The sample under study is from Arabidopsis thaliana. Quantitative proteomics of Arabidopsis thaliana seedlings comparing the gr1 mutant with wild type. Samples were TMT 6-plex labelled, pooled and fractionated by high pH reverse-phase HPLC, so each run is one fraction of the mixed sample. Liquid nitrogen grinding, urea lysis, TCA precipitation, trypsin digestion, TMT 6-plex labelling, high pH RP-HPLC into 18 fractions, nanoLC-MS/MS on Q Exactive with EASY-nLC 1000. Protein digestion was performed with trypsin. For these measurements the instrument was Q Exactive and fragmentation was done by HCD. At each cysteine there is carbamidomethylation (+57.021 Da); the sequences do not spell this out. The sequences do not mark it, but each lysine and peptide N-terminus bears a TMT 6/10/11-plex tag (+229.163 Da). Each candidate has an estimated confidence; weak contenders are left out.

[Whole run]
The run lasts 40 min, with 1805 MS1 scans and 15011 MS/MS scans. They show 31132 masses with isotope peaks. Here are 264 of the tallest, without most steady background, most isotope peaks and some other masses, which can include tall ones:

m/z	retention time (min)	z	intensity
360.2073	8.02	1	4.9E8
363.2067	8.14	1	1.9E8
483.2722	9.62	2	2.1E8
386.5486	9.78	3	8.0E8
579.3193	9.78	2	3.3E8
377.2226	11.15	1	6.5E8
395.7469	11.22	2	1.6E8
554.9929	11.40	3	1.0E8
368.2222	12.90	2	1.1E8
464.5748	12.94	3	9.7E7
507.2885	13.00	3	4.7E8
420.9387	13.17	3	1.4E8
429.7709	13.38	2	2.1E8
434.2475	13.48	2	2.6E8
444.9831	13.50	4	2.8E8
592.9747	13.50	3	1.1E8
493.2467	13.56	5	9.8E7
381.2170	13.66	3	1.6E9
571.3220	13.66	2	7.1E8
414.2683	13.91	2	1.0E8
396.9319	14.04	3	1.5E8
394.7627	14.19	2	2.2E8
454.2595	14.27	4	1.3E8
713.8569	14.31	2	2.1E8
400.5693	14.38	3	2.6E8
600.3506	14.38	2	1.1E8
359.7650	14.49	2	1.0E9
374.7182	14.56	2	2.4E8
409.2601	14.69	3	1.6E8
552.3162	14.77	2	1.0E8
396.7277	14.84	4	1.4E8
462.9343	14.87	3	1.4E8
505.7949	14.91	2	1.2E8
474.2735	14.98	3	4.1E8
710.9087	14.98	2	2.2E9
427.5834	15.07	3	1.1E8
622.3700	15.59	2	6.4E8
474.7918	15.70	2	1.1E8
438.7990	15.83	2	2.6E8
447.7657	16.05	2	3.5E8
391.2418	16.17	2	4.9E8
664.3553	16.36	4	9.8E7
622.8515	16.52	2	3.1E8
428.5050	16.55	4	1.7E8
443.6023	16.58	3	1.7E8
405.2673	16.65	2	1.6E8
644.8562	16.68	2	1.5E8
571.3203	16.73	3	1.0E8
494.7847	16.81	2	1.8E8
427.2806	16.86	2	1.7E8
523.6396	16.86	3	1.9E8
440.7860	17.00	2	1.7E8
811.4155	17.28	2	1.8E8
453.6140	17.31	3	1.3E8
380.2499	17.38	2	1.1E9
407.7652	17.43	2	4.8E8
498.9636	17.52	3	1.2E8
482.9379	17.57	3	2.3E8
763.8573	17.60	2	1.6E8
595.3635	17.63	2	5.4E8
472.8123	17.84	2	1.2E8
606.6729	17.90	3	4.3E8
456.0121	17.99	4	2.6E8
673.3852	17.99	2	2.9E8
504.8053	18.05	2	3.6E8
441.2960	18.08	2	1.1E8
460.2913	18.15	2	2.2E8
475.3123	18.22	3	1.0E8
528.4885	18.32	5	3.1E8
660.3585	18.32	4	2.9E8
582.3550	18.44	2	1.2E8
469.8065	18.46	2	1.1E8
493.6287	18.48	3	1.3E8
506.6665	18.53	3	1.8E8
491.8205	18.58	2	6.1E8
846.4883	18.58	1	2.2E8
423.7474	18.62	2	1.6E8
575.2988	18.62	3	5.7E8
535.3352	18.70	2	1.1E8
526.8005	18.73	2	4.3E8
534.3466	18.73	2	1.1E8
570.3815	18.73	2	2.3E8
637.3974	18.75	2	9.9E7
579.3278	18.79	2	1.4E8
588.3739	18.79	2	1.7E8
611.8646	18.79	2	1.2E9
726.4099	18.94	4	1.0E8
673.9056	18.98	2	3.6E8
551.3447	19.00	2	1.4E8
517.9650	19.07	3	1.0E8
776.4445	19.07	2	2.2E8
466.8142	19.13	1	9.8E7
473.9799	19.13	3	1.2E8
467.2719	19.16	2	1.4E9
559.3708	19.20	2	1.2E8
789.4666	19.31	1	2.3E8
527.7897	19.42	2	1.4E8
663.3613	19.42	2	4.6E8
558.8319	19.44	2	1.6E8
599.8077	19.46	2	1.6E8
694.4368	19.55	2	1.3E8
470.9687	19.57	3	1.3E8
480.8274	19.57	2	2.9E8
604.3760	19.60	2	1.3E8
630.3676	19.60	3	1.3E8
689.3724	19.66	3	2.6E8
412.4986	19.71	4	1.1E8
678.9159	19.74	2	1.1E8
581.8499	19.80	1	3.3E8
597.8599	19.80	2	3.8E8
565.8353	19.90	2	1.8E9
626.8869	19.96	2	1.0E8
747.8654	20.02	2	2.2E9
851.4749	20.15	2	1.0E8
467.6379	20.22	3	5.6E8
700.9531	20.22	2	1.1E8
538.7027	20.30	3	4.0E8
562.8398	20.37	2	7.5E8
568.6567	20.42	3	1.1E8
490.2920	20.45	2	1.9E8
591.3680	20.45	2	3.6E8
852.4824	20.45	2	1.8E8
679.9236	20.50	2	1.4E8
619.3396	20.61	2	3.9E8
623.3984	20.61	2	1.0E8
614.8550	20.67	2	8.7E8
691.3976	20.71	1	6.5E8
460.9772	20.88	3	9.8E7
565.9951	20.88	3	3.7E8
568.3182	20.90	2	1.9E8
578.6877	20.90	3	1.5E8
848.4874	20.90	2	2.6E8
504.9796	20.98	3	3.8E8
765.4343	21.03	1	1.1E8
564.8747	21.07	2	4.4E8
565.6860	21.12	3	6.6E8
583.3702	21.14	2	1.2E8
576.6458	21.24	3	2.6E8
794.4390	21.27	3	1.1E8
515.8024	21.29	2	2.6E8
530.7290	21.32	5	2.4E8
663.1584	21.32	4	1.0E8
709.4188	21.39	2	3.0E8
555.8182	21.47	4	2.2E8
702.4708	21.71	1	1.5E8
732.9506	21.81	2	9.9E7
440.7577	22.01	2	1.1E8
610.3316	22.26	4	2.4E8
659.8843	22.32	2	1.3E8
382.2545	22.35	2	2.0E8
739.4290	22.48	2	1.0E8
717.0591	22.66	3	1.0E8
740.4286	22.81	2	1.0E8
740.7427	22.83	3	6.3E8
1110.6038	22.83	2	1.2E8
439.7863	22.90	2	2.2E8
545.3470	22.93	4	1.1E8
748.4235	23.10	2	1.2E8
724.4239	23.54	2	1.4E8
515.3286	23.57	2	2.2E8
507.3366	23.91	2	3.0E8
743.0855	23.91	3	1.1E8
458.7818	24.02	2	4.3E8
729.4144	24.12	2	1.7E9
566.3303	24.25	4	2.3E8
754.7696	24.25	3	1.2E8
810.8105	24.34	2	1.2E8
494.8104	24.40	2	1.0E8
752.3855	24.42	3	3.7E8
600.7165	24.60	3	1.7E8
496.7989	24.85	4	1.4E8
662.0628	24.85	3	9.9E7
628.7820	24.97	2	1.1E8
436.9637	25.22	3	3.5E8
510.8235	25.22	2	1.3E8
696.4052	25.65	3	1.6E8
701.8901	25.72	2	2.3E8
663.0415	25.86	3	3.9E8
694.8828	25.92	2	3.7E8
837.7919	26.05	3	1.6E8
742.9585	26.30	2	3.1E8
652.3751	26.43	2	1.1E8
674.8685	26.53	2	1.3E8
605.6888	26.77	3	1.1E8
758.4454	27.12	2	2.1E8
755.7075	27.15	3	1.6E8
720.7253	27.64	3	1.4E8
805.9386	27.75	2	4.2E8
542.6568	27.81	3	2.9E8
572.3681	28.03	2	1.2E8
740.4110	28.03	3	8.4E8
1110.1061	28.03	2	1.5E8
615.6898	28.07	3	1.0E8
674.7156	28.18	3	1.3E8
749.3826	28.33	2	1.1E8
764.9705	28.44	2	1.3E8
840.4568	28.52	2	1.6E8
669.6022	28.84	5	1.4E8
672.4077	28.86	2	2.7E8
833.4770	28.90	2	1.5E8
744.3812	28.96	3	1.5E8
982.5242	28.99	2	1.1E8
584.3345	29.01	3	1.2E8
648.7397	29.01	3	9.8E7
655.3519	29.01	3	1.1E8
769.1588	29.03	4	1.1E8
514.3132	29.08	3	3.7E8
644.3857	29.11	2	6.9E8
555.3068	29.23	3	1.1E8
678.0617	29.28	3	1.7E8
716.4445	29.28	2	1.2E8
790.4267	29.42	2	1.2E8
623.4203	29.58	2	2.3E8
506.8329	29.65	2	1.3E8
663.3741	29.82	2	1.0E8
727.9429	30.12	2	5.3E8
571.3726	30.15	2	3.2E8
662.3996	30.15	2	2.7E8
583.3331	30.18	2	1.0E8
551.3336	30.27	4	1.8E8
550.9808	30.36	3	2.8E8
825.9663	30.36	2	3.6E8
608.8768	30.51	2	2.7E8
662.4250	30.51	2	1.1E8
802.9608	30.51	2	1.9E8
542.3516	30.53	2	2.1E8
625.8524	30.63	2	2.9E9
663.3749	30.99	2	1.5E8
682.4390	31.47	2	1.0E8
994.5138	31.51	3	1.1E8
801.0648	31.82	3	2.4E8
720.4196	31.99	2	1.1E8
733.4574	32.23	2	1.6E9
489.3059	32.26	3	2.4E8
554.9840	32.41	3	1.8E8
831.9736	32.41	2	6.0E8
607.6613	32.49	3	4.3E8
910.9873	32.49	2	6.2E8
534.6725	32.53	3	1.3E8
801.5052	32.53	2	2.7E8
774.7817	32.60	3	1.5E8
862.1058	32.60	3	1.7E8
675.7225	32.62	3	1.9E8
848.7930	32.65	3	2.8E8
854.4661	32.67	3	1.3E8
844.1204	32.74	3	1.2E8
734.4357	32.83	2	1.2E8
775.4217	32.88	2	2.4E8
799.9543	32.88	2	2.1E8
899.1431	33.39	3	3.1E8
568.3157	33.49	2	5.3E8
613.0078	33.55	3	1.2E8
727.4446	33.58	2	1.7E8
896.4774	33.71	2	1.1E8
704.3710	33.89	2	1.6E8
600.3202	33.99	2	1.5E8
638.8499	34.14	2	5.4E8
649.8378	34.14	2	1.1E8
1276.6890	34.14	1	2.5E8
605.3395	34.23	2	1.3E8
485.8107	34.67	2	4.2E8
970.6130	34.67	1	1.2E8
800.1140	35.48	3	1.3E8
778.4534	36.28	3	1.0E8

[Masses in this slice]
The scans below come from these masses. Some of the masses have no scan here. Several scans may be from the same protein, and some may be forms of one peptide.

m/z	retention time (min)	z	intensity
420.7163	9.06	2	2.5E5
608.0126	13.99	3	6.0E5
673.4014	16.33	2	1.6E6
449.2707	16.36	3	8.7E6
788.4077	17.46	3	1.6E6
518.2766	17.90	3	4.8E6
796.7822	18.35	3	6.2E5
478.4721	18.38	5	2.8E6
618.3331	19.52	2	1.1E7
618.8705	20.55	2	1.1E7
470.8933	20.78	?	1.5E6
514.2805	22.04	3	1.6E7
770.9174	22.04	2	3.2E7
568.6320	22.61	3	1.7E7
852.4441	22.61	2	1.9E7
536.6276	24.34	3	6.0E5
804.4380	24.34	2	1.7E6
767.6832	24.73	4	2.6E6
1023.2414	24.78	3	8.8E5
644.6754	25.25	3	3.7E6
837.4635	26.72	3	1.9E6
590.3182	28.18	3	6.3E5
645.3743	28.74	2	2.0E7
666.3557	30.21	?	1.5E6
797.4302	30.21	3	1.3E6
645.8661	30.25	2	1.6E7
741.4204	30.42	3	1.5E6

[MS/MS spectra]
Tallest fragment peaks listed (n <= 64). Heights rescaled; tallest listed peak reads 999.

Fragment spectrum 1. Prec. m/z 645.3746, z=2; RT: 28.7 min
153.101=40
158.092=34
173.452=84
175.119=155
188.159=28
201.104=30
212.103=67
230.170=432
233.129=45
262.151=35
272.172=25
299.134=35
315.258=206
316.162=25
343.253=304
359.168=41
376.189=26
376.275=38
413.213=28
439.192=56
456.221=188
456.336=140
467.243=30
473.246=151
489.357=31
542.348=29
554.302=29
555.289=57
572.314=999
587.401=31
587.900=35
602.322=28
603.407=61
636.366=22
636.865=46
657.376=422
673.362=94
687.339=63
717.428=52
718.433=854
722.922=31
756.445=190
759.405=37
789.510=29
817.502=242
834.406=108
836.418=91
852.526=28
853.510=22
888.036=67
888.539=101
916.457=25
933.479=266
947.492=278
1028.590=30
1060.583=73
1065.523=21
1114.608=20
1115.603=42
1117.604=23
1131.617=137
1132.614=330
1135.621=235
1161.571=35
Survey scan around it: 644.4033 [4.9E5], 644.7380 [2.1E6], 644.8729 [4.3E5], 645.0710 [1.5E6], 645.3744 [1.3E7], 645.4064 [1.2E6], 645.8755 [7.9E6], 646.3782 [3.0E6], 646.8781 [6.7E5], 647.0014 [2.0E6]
Explained peaks: y1 at 175.119 | y2 at 262.151 | y3 at 376.189 | y4 at 473.246 | y5 at 572.314 | y6 at 687.339 | y7 at 834.406 | y8 at 947.492 | b1 at 343.253 | b2 at 456.336 | b3 at 603.407 | b4 at 718.433 | b5 at 817.502 | b7 at 1028.590 | y1-17 at 158.092 | y3-17 at 359.168 | y4-17 at 456.221 | y5-18 at 554.302 | y5-17 at 555.289 | a1 at 315.258 | a5 at 789.510 | precursor-18^2+ at 636.366 | precursor-17^2+ at 636.865 | internal-PN at 212.103 | internal-PNS at 299.134 | intact tag at 230.170
Candidate: ILFDVPNSR
Confidence in the match: 0.99
From: Aspartyl protease AED3 (AED3, O04496)

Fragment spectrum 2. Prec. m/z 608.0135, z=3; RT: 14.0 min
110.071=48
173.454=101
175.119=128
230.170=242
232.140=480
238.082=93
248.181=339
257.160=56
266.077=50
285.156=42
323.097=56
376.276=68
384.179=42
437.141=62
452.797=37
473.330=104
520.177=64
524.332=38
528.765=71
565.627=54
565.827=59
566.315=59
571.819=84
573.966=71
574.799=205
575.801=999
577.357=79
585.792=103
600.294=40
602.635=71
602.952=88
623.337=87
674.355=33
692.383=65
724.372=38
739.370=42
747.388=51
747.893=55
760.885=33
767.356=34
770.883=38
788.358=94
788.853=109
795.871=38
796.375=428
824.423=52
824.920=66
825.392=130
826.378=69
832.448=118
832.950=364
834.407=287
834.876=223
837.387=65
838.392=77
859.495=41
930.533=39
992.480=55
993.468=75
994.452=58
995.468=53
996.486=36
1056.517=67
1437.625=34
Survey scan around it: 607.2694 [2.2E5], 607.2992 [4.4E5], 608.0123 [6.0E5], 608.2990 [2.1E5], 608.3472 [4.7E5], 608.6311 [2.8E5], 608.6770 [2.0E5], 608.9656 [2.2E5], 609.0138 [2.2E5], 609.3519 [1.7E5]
Explained peaks: y1 at 376.276 | y3 at 577.357 | y4 at 692.383 | y9^2+ at 747.388 | b6^2+ at 565.827 | b7^2+ at 623.337 | y4-18 at 674.355 | intact tag at 230.170 | y9^2+ iso1 at 747.893
Candidate: VEKAEDDSNK
Confidence in the match: 0.90
From: Nitrilase 1 (NIT1, P32961) (or a close relative)

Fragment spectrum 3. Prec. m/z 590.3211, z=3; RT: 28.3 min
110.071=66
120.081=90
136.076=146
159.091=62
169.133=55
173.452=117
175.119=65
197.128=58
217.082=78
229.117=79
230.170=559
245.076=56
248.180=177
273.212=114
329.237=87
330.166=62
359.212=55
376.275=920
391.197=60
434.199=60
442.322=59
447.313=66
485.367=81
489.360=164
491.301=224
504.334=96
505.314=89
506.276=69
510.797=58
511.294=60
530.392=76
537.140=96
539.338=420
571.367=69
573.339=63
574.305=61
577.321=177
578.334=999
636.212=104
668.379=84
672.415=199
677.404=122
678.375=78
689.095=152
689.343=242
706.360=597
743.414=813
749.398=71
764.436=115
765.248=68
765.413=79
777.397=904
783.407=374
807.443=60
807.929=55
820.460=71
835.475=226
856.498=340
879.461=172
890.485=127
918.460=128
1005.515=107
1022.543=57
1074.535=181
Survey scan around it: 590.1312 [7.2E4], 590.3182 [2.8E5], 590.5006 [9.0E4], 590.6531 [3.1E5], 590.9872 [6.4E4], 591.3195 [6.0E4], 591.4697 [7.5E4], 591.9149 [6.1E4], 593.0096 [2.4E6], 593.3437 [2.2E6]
Explained peaks: y1 at 376.275 | y2 at 491.301 | y3 at 578.334 | y4 at 677.404 | y5 at 764.436 | y6 at 879.461 | b1 at 359.212 | b2 at 506.276 | b3 at 577.321 | b4 at 706.360 | b5 at 777.397 | b6 at 890.485 | b7 at 1005.515 | b8-18 at 1074.535 | a5 at 749.398 | internal-ID at 229.117 | imm(F) at 120.081 | intact tag at 230.170
Candidate: EFAEAIDSVSDK
Confidence in the match: 0.90
From: Presequence protease 2, chloroplastic/mitochondrial (PREP2, Q8VY06)

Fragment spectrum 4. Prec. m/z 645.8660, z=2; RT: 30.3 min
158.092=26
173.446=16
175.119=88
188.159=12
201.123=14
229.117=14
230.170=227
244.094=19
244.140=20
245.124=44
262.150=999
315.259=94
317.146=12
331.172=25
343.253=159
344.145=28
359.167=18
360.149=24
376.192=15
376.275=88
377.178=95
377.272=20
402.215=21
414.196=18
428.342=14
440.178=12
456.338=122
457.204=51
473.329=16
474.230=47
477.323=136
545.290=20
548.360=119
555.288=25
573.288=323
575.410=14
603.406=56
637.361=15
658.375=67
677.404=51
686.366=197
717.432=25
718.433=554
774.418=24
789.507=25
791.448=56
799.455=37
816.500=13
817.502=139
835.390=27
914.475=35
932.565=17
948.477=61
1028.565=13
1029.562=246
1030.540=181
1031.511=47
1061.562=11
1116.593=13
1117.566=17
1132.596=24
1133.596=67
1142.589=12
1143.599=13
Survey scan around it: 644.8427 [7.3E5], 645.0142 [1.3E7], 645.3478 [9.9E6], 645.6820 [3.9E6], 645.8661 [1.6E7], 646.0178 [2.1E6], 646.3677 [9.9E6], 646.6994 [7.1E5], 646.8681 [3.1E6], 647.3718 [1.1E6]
Against scan 1, this peptide measures about 0.98 Da heavier. Shared peaks include that scan's b1, b2, b3, b4, b5, y1 and y2. Shifted by that mass: scan 1's y3 to 377.178, y4 to 474.230, y7 to 835.390, y8 to 948.477.
Explained peaks: y1 at 175.119 | y2 at 262.150 | y3 at 377.178 | y4 at 474.230 | y7 at 835.390 | y8 at 948.477 | b1 at 343.253 | b2 at 456.338 | b3 at 603.406 | b4 at 718.433 | b5 at 817.502 | y1-17 at 158.092 | y2-18 at 244.140 | y2-17 at 245.124 | y3-18 at 359.167 | y3-17 at 360.149 | y4-17 at 457.204 | y5-18 at 555.288 | a1 at 315.259 | a2 at 428.342 | a3 at 575.410 | a5 at 789.507 | intact tag at 230.170
Candidate: ILFDVPN[+0.9840]SR
Confidence in the match: 0.99
From: Aspartyl protease AED3 (AED3, O04496)

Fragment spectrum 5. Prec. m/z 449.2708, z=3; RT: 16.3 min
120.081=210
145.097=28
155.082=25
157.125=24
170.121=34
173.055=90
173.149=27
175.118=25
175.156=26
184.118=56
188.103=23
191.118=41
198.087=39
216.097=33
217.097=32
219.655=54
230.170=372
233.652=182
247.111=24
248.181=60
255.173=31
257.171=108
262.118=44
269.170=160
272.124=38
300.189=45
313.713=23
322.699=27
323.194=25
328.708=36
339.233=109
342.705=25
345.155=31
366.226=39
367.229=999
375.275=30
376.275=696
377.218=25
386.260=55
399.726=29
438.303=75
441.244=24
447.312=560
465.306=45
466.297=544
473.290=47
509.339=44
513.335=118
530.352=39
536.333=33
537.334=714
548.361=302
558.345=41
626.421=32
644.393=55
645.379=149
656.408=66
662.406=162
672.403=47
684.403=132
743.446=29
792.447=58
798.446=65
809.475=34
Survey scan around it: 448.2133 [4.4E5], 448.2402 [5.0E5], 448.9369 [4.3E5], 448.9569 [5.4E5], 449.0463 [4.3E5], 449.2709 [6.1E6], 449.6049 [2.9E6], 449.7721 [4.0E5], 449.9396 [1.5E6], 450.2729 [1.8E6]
Explained peaks: y1 at 376.275 | y2 at 447.312 | y3 at 548.361 | y4 at 662.406 | y5 at 809.475 | b1 at 367.229 | b1^2+ at 184.118 | b2 at 466.297 | b2^2+ at 233.652 | b3 at 537.334 | b3^2+ at 269.170 | b4 at 684.403 | b4^2+ at 342.705 | b5 at 798.446 | b5^2+ at 399.726 | y3-18 at 530.352 | y4-18 at 644.393 | y4-17 at 645.379 | y4-18^2+ at 322.699 | y4-17^2+ at 323.194 | y5-17 at 792.447 | b6-18^2+ at 441.244 | a1 at 339.233 | a2 at 438.303 | a3 at 509.339 | a4 at 656.408 | internal-NT-28 at 188.103 | internal-NT-18 at 198.087 | internal-NT at 216.097 | internal-FN at 262.118 | imm(F) at 120.081 | intact tag at 230.170
Candidate: HVAFNTAK
Confidence in the match: 0.99
From: Beta-galactosidase 9 (BGAL9, Q9SCV3)

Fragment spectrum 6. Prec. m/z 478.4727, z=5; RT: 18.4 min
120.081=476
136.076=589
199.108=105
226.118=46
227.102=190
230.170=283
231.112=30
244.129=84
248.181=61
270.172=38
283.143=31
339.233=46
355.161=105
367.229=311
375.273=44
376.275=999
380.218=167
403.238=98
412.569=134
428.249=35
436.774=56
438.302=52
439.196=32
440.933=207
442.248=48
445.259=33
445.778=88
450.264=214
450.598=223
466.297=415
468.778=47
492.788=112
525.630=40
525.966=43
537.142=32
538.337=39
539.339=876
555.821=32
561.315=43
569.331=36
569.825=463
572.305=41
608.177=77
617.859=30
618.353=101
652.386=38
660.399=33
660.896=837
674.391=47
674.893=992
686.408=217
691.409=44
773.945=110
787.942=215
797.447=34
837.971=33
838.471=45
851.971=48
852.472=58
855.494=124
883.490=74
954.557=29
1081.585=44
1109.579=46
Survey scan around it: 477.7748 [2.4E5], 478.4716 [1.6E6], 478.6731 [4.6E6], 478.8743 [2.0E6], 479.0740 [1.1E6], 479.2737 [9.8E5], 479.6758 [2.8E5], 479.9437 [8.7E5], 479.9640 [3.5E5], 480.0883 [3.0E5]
Explained peaks: y1 at 376.275 | y2 at 539.339 | y2^2+ at 270.172 | y3 at 686.408 | b1 at 367.229 | b2 at 466.297 | b4 at 691.409 | b6^2+ at 492.788 | b8^2+ at 569.825 | b8^3+ at 380.218 | b9^2+ at 618.353 | b9^3+ at 412.569 | b10^2+ at 674.893 | b10^3+ at 450.264 | b12^2+ at 787.942 | b12^3+ at 525.630 | b13^2+ at 851.971 | y4-17 at 797.447 | b8-17^2+ at 561.315 | a1 at 339.233 | a2 at 438.302 | internal-PE-28 at 199.108 | internal-PQ at 226.118 | internal-PE at 227.102 | internal-PEQ at 355.161 | internal-QFY at 439.196 | imm(F) at 120.081 | imm(Y) at 136.076 | intact tag at 230.170 | b10^3+ iso1 at 450.598 | b12^3+ iso1 at 525.966 | b13^2+ iso1 at 852.472
Candidate: HVPQHRPGPLPEQFYK
Confidence in the match: 0.99
From: Probable NADH dehydrogenase [ubiquinone] 1 alpha subcomplex subunit 5, mitochondrial (At5g52840, Q9FLX7)

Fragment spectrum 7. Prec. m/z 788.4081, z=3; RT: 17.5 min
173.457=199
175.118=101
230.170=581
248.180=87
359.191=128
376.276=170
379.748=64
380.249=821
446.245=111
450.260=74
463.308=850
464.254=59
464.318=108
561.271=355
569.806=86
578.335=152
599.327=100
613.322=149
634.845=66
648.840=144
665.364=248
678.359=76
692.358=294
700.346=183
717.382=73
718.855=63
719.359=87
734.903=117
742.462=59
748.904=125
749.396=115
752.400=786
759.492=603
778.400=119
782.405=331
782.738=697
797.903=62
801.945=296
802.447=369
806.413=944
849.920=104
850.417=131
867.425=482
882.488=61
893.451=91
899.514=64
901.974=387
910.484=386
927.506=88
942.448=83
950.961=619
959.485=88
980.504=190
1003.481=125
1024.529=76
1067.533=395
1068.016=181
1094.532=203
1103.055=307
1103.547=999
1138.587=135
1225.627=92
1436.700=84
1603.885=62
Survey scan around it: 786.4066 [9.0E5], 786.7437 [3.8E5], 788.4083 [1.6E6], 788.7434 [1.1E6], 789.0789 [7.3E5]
Explained peaks: y1 at 376.276 | y2 at 463.308 | y3 at 578.335 | y4 at 665.364 | y5 at 752.400 | y6 at 867.425 | y7 at 980.504 | y8 at 1067.533 | y12 at 1436.700 | y12^2+ at 718.855 | y15^2+ at 901.974 | y16^2+ at 959.485 | b2 at 446.245 | b3 at 561.271 | b4 at 717.382 | b4^2+ at 359.191 | b6 at 927.506 | b6^2+ at 464.254 | b8 at 1138.587 | b8^2+ at 569.806 | b9 at 1225.627 | b9^2+ at 613.322 | b10^2+ at 648.840 | b11^2+ at 692.358 | b12^2+ at 748.904 | b13^2+ at 806.413 | b14^2+ at 849.920 | b15^2+ at 893.451 | b16^2+ at 950.961 | b4-17 at 700.346 | b6-17 at 910.484 | b13-17^2+ at 797.903 | b16-17^2+ at 942.448 | a6 at 899.514 | precursor-18^3+ at 782.405 | precursor-17^3+ at 782.738 | intact tag at 230.170 | y12^2+ iso1 at 719.359 | b14^2+ iso1 at 850.417
Candidate: SEDRPLPNSASLDSSDSK
Confidence in the match: 0.99
From: TOG domain-containing protein (C24_LOCUS22139, A0A5S9Y454)

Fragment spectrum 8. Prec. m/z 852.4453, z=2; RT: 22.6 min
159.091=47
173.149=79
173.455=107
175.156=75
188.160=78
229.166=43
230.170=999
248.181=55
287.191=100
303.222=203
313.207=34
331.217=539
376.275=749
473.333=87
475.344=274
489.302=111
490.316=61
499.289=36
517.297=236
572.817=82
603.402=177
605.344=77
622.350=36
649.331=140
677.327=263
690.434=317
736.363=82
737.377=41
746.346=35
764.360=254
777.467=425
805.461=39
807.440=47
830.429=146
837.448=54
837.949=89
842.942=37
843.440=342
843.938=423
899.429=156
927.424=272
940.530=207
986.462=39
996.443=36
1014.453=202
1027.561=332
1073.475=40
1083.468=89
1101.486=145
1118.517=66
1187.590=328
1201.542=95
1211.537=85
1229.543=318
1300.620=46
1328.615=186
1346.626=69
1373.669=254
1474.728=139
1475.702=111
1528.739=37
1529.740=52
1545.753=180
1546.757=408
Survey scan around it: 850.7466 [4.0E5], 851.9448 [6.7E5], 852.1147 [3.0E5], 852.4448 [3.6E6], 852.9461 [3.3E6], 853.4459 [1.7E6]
Explained peaks: y1 at 376.275 | y2 at 475.344 | y3 at 603.402 | y4 at 690.434 | y5 at 777.467 | y6 at 940.530 | y7 at 1027.561 | y8 at 1187.590 | y9 at 1373.669 | b1 at 331.217 | b2 at 517.297 | b3 at 677.327 | b4 at 764.360 | b5 at 927.424 | b6 at 1014.453 | b7 at 1101.486 | b8 at 1229.543 | b9 at 1328.615 | b2-18 at 499.289 | b4-18 at 746.346 | b6-18 at 996.443 | b7-18 at 1083.468 | b8-18 at 1211.537 | a1 at 303.222 | a2 at 489.302 | a3 at 649.331 | a4 at 736.363 | a5 at 899.429 | a6 at 986.462 | a8 at 1201.542 | a9 at 1300.620 | precursor-18^2+ at 843.440 | precursor-17^2+ at 843.938 | imm(W) at 159.091 | intact tag at 230.170
Candidate: TWCSYSSQVK
Confidence in the match: 0.99
From: Monothiol glutaredoxin-S12, chloroplastic (GRXS12, Q8LBS4)

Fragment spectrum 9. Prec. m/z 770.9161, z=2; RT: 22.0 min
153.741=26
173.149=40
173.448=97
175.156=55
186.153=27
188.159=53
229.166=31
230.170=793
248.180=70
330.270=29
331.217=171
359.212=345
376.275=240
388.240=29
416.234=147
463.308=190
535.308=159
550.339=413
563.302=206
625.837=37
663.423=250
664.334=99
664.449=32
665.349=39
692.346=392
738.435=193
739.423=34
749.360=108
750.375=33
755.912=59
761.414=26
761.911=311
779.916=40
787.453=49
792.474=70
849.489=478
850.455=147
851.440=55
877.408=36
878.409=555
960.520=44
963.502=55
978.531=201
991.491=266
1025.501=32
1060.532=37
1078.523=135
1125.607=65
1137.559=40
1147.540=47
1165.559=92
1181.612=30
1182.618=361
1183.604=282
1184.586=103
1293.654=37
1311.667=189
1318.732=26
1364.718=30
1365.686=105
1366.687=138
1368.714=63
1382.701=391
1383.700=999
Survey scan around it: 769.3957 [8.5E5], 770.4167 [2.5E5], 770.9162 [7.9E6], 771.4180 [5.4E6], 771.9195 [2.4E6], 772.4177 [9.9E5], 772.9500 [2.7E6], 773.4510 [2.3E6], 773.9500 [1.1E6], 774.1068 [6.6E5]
Explained peaks: y1 at 376.275 | y2 at 463.308 | y3 at 550.339 | y4 at 663.423 | y5 at 792.474 | y6 at 849.489 | y7 at 978.531 | y8 at 1125.607 | y9 at 1182.618 | b1 at 359.212 | b2 at 416.234 | b3 at 563.302 | b4 at 692.346 | b5 at 749.360 | b6 at 878.409 | b7 at 991.491 | b8 at 1078.523 | b9 at 1165.559 | y7-18 at 960.520 | b9-18 at 1147.540 | a1 at 331.217 | a2 at 388.240 | a3 at 535.308 | a7 at 963.502 | a9 at 1137.559 | precursor-18^2+ at 761.911 | intact tag at 230.170
Candidate: EGFEGEISSK
Confidence in the match: 0.99
From: Proteasome subunit alpha type-2-A (PAB1, O23708) (or a close relative)

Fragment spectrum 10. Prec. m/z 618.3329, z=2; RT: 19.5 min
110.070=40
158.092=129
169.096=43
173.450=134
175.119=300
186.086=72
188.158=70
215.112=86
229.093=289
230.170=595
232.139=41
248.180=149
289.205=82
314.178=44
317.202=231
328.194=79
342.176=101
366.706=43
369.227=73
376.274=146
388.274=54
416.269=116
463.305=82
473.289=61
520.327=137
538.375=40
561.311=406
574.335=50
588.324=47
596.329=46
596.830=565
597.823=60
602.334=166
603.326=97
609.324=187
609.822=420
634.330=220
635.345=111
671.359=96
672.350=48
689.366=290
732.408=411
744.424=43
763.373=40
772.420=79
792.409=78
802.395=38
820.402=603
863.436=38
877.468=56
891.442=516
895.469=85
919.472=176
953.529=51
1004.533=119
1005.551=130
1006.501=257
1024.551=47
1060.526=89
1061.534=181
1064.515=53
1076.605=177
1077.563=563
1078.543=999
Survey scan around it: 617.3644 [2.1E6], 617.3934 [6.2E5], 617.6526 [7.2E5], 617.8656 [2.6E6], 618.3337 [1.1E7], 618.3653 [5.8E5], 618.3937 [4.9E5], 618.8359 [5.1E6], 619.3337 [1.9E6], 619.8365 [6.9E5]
Explained peaks: y1 at 175.119 | y2 at 232.139 | y6 at 634.330 | y7 at 763.373 | y9 at 919.472 | b1 at 317.202 | b2 at 416.269 | b3 at 473.289 | b4 at 602.334 | b5 at 689.366 | b6 at 820.402 | b7 at 891.442 | b8 at 1004.533 | b9 at 1061.534 | y1-17 at 158.092 | y2-17 at 215.112 | y3-17 at 328.194 | b5-18 at 671.359 | b6-18 at 802.395 | a1 at 289.205 | a2 at 388.274 | a4 at 574.335 | a6 at 792.409 | precursor-18^2+ at 609.324 | precursor-17^2+ at 609.822 | intact tag at 230.170
Candidate: SVGESMALGR
Confidence in the match: 0.99
From: Carbamoyl phosphate synthase arginine-specific large chain, chloroplastic (CARB, Q42601)

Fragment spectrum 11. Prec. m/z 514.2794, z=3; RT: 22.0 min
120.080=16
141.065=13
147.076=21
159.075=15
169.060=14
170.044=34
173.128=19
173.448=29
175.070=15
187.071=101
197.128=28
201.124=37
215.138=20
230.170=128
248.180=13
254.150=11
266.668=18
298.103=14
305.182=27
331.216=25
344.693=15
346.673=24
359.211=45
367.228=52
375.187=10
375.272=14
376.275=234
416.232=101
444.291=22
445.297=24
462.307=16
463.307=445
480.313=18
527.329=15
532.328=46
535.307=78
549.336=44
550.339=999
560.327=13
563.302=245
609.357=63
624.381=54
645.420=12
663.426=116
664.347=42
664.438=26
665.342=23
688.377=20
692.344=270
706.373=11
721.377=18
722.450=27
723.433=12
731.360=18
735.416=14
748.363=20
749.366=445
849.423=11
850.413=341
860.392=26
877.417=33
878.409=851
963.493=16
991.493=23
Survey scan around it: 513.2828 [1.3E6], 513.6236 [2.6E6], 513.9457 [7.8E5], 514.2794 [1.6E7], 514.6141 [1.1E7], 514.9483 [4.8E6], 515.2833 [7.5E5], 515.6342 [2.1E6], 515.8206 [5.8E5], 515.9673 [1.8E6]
Same neutral mass as scan 9, in a different charge state and at about the same time. Shared peaks include that scan's b4, b5, b6, b7, y1, y2, y3 and y4.
Explained peaks: y1 at 376.275 | y2 at 463.307 | y3 at 550.339 | y4 at 663.426 | b1 at 359.211 | b2 at 416.232 | b3 at 563.302 | b4 at 692.344 | b5 at 749.366 | b6 at 878.409 | b7 at 991.493 | y2-18 at 445.297 | y3-18 at 532.328 | y3-18^2+ at 266.668 | b5-18 at 731.360 | b6-18 at 860.392 | a1 at 331.216 | a3 at 535.307 | a4 at 664.347 | a6 at 850.413 | a7 at 963.493 | internal-SS-28 at 147.076 | internal-EG-28 at 159.075 | internal-EG-18 at 169.060 | internal-IS-28 at 173.128 | internal-SS at 175.070 | internal-EG at 187.071 | internal-IS at 201.124 | imm(F) at 120.080 | intact tag at 230.170
Candidate: EGFEGEISSK
Confidence in the match: 0.99
From: Proteasome subunit alpha type-2-A (PAB1, O23708) (or a close relative)

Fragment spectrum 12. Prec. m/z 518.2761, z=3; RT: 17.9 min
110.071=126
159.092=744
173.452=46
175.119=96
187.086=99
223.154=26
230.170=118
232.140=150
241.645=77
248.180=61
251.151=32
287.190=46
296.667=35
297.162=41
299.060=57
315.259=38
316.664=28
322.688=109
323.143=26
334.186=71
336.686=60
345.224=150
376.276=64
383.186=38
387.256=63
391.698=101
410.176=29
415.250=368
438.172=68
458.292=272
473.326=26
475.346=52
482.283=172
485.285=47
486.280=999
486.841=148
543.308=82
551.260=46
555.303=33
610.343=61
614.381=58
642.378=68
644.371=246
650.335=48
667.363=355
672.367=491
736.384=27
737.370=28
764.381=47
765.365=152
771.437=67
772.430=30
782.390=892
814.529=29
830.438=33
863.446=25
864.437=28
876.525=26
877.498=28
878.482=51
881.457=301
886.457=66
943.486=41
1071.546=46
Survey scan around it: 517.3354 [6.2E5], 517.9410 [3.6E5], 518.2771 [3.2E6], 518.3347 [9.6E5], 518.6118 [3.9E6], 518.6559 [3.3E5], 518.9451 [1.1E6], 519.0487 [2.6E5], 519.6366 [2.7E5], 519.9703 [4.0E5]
Explained peaks: y1 at 175.119 | y2 at 232.140 | y3 at 345.224 | y4 at 482.283 | y4^2+ at 241.645 | y5 at 610.343 | y6 at 667.363 | y6^2+ at 334.186 | y7 at 782.390 | y7^2+ at 391.698 | y8 at 881.457 | b1 at 287.190 | b2 at 415.250 | b4 at 672.367 | b5 at 771.437 | b6 at 886.457 | b7 at 943.486 | b8 at 1071.546 | y5-17^2+ at 297.162 | y6-17 at 650.335 | y7-17 at 765.365 | y7-17^2+ at 383.186 | y8-17 at 864.437 | a2 at 387.256 | a3 at 458.292 | a4 at 644.371 | internal-HI-28 at 223.154 | internal-HI at 251.151 | internal-GQH at 323.143 | internal-N[+0.9840]GQH at 438.172 | imm(H) at 110.071 | imm(W) at 159.092 | intact tag at 230.170
Candidate: GQAWVN[+0.9840]GQHIGR
Confidence in the match: 0.99
From: Beta-galactosidase 9 (BGAL9, Q9SCV3)

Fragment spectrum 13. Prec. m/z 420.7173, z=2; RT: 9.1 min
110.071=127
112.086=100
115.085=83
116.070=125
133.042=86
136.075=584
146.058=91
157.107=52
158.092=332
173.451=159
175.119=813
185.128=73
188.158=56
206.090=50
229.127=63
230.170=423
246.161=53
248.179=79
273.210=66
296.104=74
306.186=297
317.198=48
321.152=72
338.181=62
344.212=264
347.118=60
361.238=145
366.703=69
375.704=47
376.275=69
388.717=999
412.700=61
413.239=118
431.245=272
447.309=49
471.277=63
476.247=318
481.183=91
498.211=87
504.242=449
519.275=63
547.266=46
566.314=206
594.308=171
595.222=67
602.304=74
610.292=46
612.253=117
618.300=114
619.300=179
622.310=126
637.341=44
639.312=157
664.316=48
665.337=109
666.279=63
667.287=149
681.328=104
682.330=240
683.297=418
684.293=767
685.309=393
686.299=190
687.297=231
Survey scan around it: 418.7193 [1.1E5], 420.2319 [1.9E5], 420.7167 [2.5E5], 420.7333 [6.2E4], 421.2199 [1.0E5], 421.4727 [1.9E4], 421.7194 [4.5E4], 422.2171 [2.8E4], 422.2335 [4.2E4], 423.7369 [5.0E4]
Explained peaks: none
Candidate: no peptide assigned

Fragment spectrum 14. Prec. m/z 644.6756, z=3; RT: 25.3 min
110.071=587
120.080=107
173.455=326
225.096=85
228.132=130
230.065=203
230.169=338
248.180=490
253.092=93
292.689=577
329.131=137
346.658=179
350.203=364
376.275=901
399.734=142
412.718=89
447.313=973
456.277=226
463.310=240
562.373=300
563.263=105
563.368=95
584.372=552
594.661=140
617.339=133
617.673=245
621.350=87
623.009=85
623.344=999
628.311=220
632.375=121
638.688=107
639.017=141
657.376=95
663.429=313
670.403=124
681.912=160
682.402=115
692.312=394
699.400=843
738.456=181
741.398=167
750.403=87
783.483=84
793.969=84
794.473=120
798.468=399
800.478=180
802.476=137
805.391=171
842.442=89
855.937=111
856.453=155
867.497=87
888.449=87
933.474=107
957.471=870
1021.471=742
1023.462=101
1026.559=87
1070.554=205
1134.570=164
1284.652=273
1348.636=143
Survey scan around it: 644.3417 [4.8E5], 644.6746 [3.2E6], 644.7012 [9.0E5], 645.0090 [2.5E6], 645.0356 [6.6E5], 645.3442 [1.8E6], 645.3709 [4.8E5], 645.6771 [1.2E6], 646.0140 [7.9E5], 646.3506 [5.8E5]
Explained peaks: y1 at 376.275 | y2 at 447.313 | y3 at 584.372 | y3^2+ at 292.689 | y4 at 699.400 | y4^2+ at 350.203 | y5 at 798.468 | y5^2+ at 399.734 | y6^2+ at 456.277 | b3 at 563.263 | b4 at 692.312 | b5 at 805.391 | b7 at 1021.471 | b8 at 1134.570 | b10 at 1348.636 | y11-17^2+ at 741.398 | b4-64 at 628.311 | b6-64 at 842.442 | b7-64 at 957.471 | b8-64 at 1070.554 | b10-64 at 1284.652 | precursor-64^3+ at 623.344 | internal-DH-28 at 225.096 | internal-DH at 253.092 | imm(H) at 110.071 | intact tag at 230.169
Candidate: GM[+15.9949]EELTDIVDHAK
Confidence in the match: 0.99
From: NADH dehydrogenase [ubiquinone] 1 alpha subcomplex subunit 6 (At3g12260, Q9LHI0)

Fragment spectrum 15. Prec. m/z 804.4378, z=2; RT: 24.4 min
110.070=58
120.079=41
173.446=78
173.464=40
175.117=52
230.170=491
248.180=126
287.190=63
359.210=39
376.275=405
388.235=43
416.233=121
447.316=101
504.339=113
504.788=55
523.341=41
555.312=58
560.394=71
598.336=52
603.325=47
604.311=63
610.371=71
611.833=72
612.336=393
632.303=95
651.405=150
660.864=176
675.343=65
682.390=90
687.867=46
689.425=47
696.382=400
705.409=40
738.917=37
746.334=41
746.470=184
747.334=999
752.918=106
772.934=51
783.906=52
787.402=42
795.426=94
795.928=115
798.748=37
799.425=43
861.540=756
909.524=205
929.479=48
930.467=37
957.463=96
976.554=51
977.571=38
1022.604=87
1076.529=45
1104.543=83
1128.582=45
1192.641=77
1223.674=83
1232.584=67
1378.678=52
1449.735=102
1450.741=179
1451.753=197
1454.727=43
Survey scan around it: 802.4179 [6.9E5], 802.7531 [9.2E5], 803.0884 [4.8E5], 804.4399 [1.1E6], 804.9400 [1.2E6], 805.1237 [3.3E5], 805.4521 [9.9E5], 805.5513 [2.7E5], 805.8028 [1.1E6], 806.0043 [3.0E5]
Explained peaks: y1 at 376.275 | y2 at 504.339 | y3 at 651.405 | y5 at 861.540 | y6 at 976.554 | y8 at 1192.641 | b1 at 287.190 | b2 at 416.233 | b4 at 632.303 | b5 at 747.334 | b7 at 957.463 | b8 at 1104.543 | b9 at 1232.584 | y4-18 at 746.470 | a2 at 388.235 | a4 at 604.311 | a7 at 929.479 | precursor-18^2+ at 795.426 | precursor-17^2+ at 795.928 | imm(F) at 120.079 | intact tag at 230.170
Candidate: GESEDPLFQK
Confidence in the match: 0.99
From: Leucine-rich repeat-containing N-terminal plant-type domain-containing protein (At5g12940, A0A5S9Y5U7)

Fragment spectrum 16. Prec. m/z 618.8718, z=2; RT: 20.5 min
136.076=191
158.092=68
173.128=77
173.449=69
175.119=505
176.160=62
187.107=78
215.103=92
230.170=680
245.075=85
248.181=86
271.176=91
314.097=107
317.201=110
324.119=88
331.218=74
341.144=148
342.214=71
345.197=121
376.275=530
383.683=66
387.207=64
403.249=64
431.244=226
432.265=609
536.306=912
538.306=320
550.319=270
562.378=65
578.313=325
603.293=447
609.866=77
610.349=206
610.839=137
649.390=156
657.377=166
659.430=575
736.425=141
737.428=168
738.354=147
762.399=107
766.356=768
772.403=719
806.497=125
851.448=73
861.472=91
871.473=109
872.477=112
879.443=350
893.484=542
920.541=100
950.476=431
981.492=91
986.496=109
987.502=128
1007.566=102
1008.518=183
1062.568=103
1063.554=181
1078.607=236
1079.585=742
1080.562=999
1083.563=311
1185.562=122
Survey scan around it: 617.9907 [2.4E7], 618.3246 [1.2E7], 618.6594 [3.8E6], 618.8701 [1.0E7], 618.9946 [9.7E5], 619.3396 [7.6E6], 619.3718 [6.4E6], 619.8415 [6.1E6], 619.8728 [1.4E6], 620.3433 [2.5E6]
Explained peaks: y1 at 376.275 | y3 at 562.378 | y4 at 659.430 | y5 at 806.497 | y6 at 920.541 | b1 at 317.201 | b2 at 431.244 | b3 at 578.313 | b5 at 762.399 | b6 at 861.472 | a2 at 403.249 | a3 at 550.319 | precursor-18^2+ at 609.866 | intact tag at 230.170
Candidate: SNFPSVK
Confidence in the match: 0.99
From: ATP-citrate synthase beta chain protein 2 (ACLB-2, Q9FGX1)
Likely also present: TTPQDVDESICK (3+), giving b2 at 432.265 | y2 at 536.306 | y3 at 649.390 | b4 at 657.377 | y4 at 736.425 | b5 at 772.403 | b6 at 871.473 | b7 at 986.496

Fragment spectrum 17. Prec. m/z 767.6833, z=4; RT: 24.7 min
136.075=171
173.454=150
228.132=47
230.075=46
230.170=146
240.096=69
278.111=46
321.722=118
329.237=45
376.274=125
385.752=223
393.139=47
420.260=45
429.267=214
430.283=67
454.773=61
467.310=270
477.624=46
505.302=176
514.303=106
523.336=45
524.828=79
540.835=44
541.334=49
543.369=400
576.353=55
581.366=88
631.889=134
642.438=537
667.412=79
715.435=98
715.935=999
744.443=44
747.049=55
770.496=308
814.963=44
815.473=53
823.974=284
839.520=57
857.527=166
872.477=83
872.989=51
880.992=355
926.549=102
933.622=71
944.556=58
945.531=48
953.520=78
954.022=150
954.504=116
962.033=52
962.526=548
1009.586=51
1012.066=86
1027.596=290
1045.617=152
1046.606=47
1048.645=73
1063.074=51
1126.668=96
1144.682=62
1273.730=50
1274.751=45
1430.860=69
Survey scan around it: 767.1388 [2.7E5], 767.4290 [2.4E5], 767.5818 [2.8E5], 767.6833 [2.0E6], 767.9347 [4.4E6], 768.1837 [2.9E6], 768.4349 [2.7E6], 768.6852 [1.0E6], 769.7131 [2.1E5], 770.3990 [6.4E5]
Explained peaks: y1 at 376.274 | y3 at 576.353 | y4 at 933.622 | y4^2+ at 467.310 | y5 at 1048.645 | y5^2+ at 524.828 | y6^2+ at 581.366 | y7^2+ at 631.889 | y8^2+ at 667.412 | y9 at 1430.860 | y9^2+ at 715.935 | y9^3+ at 477.624 | y11^2+ at 823.974 | y12^2+ at 880.992 | y13^2+ at 962.526 | y14^2+ at 1012.066 | b1 at 329.237 | b2 at 430.283 | b3 at 543.369 | b4 at 642.438 | b5 at 770.496 | b6 at 857.527 | b7 at 944.556 | b8 at 1045.617 | b9 at 1144.682 | y11-18^2+ at 814.963 | y11-17^2+ at 815.473 | y12-17^2+ at 872.477 | y13-18^2+ at 953.520 | y13-17^2+ at 954.022 | b6-18 at 839.520 | b7-18 at 926.549 | b8-18 at 1027.596 | b9-18 at 1126.668 | internal-VQ at 228.132 | internal-ND at 230.075 | internal-YN at 278.111 | internal-YND at 393.139 | imm(Y) at 136.075 | intact tag at 230.170
Candidate: VTIVQSSTVYNDTPATIDKAEK
Confidence in the match: 0.65
Runners-up: VTIVQSSTVYNDTPATLDKAEK [0.35]
Mass alone cannot separate the I and L versions.
From: Nitrilase 1 (NIT1, P32961) (or a close relative)

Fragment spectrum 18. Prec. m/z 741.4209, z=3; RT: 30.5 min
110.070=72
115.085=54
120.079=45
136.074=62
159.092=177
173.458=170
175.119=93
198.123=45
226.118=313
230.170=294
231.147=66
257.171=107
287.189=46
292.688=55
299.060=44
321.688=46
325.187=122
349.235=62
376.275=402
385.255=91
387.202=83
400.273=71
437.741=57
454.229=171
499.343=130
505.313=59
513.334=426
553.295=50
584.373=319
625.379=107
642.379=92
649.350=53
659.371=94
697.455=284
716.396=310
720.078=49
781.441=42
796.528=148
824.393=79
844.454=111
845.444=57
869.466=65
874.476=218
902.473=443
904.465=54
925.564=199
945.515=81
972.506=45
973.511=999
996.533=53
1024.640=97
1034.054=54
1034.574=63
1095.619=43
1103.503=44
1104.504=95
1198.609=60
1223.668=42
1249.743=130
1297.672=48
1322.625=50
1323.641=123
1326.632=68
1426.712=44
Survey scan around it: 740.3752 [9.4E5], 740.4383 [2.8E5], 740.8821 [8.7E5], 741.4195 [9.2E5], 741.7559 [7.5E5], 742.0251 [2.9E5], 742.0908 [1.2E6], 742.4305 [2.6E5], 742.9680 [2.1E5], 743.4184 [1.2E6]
Explained peaks: y1 at 376.275 | y2 at 513.334 | y2^2+ at 257.171 | y3 at 584.373 | y3^2+ at 292.688 | y4 at 697.455 | y4^2+ at 349.235 | y5 at 796.528 | y6 at 925.564 | y7 at 1024.640 | y9 at 1249.743 | y9^2+ at 625.379 | b1 at 287.189 | b2 at 400.273 | b3 at 499.343 | b4 at 659.371 | b5 at 716.396 | b6 at 902.473 | b7 at 973.511 | b9 at 1198.609 | b10 at 1297.672 | b11 at 1426.712 | a6 at 874.476 | a7 at 945.515 | internal-PQ-28 at 198.123 | internal-PQ at 226.118 | internal-PQV at 325.187 | internal-PQVE at 454.229 | internal-PQVEV at 553.295 | imm(H) at 110.070 | imm(W) at 159.092 | intact tag at 230.170
Candidate: GLVCGWAPQVEVLAHK
Confidence in the match: 0.99
From: Flavonol 3-O-glucosyltransferase UGT71C4 (UGT71C4, Q9LML6)

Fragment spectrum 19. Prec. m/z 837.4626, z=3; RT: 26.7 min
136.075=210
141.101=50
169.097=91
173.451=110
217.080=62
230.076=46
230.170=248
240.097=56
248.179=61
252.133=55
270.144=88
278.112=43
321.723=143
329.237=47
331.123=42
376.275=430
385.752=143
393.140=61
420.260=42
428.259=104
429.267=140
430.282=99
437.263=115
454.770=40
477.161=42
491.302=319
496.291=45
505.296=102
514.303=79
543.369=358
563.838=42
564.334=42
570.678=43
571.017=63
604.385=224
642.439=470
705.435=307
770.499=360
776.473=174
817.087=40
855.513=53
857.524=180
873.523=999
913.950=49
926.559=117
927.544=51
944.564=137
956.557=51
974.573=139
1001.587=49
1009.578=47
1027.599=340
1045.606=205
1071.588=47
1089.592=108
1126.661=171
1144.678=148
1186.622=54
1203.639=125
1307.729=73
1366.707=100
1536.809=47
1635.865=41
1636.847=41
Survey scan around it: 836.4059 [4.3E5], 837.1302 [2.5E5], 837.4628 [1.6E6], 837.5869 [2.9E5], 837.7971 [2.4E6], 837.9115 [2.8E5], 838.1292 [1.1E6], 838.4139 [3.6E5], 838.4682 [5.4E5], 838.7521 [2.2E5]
Explained peaks: y1 at 376.275 | y2 at 491.302 | y3 at 604.385 | y4 at 705.435 | y5 at 776.473 | y6 at 873.523 | y6^2+ at 437.263 | y7 at 974.573 | y8 at 1089.592 | y9 at 1203.639 | y10 at 1366.707 | b1 at 329.237 | b2 at 430.282 | b3 at 543.369 | b4 at 642.439 | b5 at 770.499 | b6 at 857.524 | b7 at 944.564 | b8 at 1045.606 | b9 at 1144.678 | b10 at 1307.729 | b12 at 1536.809 | y6-18 at 855.513 | y6-18^2+ at 428.259 | y7-18 at 956.557 | y8-18 at 1071.588 | y9-17 at 1186.622 | y13-17 at 1636.847 | b7-18 at 926.559 | b7-17 at 927.544 | b8-18 at 1027.599 | b9-18 at 1126.661 | internal-PA-28 at 141.101 | internal-PA at 169.097 | internal-DT at 217.080 | internal-ND at 230.076 | internal-TPA-18 at 252.133 | internal-TPA at 270.144 | internal-YN at 278.112 | internal-NDT at 331.123 | internal-YND at 393.140 | imm(Y) at 136.075 | intact tag at 230.170
Candidate: VTIVQSSTVYNDTPATIDK
Confidence in the match: 0.65
Runners-up: VTIVQSSTVYNDTPATLDK [0.35]
Mass alone cannot separate the I and L versions.
From: Nitrilase 1 (NIT1, P32961) (or a close relative)

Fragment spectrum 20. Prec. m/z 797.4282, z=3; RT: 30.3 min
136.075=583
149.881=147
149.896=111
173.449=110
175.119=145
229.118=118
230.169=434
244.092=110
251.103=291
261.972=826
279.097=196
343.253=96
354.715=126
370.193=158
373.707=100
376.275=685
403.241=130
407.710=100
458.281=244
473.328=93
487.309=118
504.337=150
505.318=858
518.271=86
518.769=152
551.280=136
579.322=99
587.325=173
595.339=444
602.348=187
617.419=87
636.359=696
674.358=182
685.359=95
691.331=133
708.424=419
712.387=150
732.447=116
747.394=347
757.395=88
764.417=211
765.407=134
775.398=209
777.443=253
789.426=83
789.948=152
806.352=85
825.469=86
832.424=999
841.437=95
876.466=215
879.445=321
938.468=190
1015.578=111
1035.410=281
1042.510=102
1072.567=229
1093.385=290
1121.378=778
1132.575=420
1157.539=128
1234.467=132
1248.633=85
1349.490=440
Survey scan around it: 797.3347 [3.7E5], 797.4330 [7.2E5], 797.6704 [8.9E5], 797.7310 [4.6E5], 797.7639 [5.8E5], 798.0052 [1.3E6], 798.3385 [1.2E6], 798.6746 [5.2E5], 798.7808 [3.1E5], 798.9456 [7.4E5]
Explained peaks: y1 at 175.119 | y4 at 579.322 | y7 at 938.468 | y8^2+ at 518.271 | y9 at 1132.575 | b1 at 343.253 | b3 at 595.339 | b4 at 708.424 | b4^2+ at 354.715 | b5^2+ at 403.241 | imm(Y) at 136.075 | intact tag at 230.169
Candidate: LHDLPPIQDPPPFDLYQR
Confidence in the match: 0.98
From: Flavonol 3-O-glucosyltransferase UGT71C4 (UGT71C4, Q9LML6)

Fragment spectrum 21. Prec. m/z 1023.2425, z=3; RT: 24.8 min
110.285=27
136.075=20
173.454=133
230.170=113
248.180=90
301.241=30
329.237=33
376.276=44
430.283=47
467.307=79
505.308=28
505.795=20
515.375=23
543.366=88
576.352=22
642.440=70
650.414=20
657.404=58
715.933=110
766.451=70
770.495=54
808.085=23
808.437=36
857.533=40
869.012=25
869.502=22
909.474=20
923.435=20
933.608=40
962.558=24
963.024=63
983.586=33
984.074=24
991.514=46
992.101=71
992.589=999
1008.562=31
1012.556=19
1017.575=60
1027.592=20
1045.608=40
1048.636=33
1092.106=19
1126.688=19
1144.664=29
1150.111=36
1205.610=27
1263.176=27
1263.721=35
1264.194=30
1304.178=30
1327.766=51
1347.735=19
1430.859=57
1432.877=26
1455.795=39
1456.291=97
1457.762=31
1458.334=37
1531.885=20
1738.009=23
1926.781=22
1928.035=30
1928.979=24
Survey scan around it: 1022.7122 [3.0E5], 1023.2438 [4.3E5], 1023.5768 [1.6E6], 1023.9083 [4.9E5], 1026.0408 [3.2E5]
Explained peaks: y1 at 376.276 | y3 at 576.352 | y4 at 933.608 | y4^2+ at 467.307 | y5 at 1048.636 | y9 at 1430.859 | y9^2+ at 715.933 | y10 at 1531.885 | y10^2+ at 766.451 | y19^2+ at 1263.176 | b1 at 329.237 | b2 at 430.283 | b3 at 543.366 | b4 at 642.440 | b5 at 770.495 | b6 at 857.533 | b8 at 1045.608 | b9 at 1144.664 | b8-18 at 1027.592 | a1 at 301.241 | a3 at 515.375 | precursor-17^3+ at 1017.575 | imm(Y) at 136.075 | intact tag at 230.170
Candidate: VTIVQSSTVYNDTPATIDKAEK
Confidence in the match: 0.65
Runners-up: VTIVQSSTVYNDTPATLDKAEK [0.35]
Mass alone cannot separate the I and L versions.
From: Nitrilase 1 (NIT1, P32961) (or a close relative)

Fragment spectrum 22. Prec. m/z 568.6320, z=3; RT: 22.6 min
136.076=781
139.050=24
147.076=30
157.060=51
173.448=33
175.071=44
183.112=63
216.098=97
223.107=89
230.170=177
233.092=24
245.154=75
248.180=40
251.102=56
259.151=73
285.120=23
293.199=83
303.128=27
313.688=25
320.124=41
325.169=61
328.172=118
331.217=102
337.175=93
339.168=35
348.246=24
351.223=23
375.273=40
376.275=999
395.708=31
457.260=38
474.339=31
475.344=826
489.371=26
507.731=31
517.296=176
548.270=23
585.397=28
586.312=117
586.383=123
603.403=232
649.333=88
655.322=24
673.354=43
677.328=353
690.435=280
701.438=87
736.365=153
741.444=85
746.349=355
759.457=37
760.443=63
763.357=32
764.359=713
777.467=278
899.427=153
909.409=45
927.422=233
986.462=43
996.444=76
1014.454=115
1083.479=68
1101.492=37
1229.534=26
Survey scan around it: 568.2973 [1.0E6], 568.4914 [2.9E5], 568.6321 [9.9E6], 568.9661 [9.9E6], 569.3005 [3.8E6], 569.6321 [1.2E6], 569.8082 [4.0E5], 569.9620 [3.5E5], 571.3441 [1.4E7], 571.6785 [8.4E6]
The same neutral mass as scan 8, in a different charge state and at about the same time. The peaks in common include scan 8's b6, b7, b8, y1, y2, y3, y4 and y5.
Explained peaks: y1 at 376.275 | y2 at 475.344 | y3 at 603.403 | y4 at 690.435 | y5 at 777.467 | b1 at 331.217 | b2 at 517.296 | b3 at 677.328 | b4 at 764.359 | b5 at 927.422 | b6 at 1014.454 | b7 at 1101.492 | b8 at 1229.534 | y5-18 at 759.457 | y5-17 at 760.443 | b4-18 at 746.349 | b5-18 at 909.409 | b6-18 at 996.444 | b7-18 at 1083.479 | a3 at 649.333 | a4 at 736.365 | a5 at 899.427 | a6 at 986.462 | internal-SS-28 at 147.076 | internal-SS-18 at 157.060 | internal-SS at 175.071 | internal-SQ at 216.098 | internal-SY-28 at 223.107 | internal-SY-18 at 233.092 | internal-SY at 251.102 | internal-SSQ-18 at 285.120 | internal-SSQ at 303.128 | imm(Y) at 136.076 | intact tag at 230.170
Candidate: TWCSYSSQVK
Confidence in the match: 0.99
From: Monothiol glutaredoxin-S12, chloroplastic (GRXS12, Q8LBS4)

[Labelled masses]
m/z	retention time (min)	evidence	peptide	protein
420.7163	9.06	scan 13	not assigned	-
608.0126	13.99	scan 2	VEKAEDDSNK	NIT1 (or a close relative)
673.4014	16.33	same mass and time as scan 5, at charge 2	HVAFNTAK	BGAL9
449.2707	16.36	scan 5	HVAFNTAK	BGAL9
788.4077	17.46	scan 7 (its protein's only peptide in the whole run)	SEDRPLPNSASLDSSDSK	TOG domain-containing protein (A0A5S9Y454) (rests on one peptide)
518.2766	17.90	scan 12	GQAWVN[+0.9840]GQHIGR	BGAL9
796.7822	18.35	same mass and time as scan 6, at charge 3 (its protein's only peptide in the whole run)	HVPQHRPGPLPEQFYK	At5g52840 (rests on one peptide)
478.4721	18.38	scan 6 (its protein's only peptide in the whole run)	HVPQHRPGPLPEQFYK	At5g52840 (rests on one peptide)
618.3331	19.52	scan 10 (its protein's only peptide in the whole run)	SVGESMALGR	CARB (rests on one peptide)
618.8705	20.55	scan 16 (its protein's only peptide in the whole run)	SNFPSVK	ACLB-2 (rests on one peptide)
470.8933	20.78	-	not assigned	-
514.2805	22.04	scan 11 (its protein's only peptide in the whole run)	EGFEGEISSK	PAB1 (or a close relative) (rests on one peptide)
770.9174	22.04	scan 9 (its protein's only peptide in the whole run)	EGFEGEISSK	PAB1 (or a close relative) (rests on one peptide)
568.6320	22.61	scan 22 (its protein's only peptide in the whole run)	TWCSYSSQVK	GRXS12 (rests on one peptide)
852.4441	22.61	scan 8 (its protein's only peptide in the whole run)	TWCSYSSQVK	GRXS12 (rests on one peptide)
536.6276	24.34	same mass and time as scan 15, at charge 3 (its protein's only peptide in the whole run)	GESEDPLFQK	Leucine-rich repeat-containing N-terminal plant-type domain-containing protein (A0A5S9Y5U7) (rests on one peptide)
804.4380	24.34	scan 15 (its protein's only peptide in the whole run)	GESEDPLFQK	Leucine-rich repeat-containing N-terminal plant-type domain-containing protein (A0A5S9Y5U7) (rests on one peptide)
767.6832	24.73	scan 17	VTIVQSSTVYNDTPATIDKAEK (I or L uncertain)	NIT1 (or a close relative)
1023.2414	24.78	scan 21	VTIVQSSTVYNDTPATIDKAEK (I or L uncertain)	NIT1 (or a close relative)
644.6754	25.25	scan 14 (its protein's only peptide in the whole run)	GM[+15.9949]EELTDIVDHAK	At3g12260 (rests on one peptide)
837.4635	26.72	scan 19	VTIVQSSTVYNDTPATIDK (I or L uncertain)	NIT1 (or a close relative)
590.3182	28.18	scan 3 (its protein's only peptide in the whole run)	EFAEAIDSVSDK	PREP2 (rests on one peptide)
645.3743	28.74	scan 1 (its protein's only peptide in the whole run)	ILFDVPNSR	AED3 (rests on one peptide)
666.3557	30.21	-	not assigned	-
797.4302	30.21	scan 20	LHDLPPIQDPPPFDLYQR	UGT71C4
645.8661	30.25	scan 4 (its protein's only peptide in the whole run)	ILFDVPN[+0.9840]SR	AED3 (rests on one peptide)
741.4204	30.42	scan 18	GLVCGWAPQVEVLAHK	UGT71C4

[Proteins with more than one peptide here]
- Scans 2, 17, 19 and 21: 3 peptides of Nitrilase 1 (NIT1, P32961). These scans cover residues 27-48 and 337-346 of its 346 residues. Each could also come from a close relative.
- Scans 5 and 12: 2 peptides of Beta-galactosidase 9 (BGAL9, Q9SCV3). These scans cover residues 425-432 and 677-688 of its 887 residues.
- Scans 18 and 20: 2 peptides of Flavonol 3-O-glucosyltransferase UGT71C4 (UGT71C4, Q9LML6). These scans cover residues 67-84 and 344-359 of its 479 residues.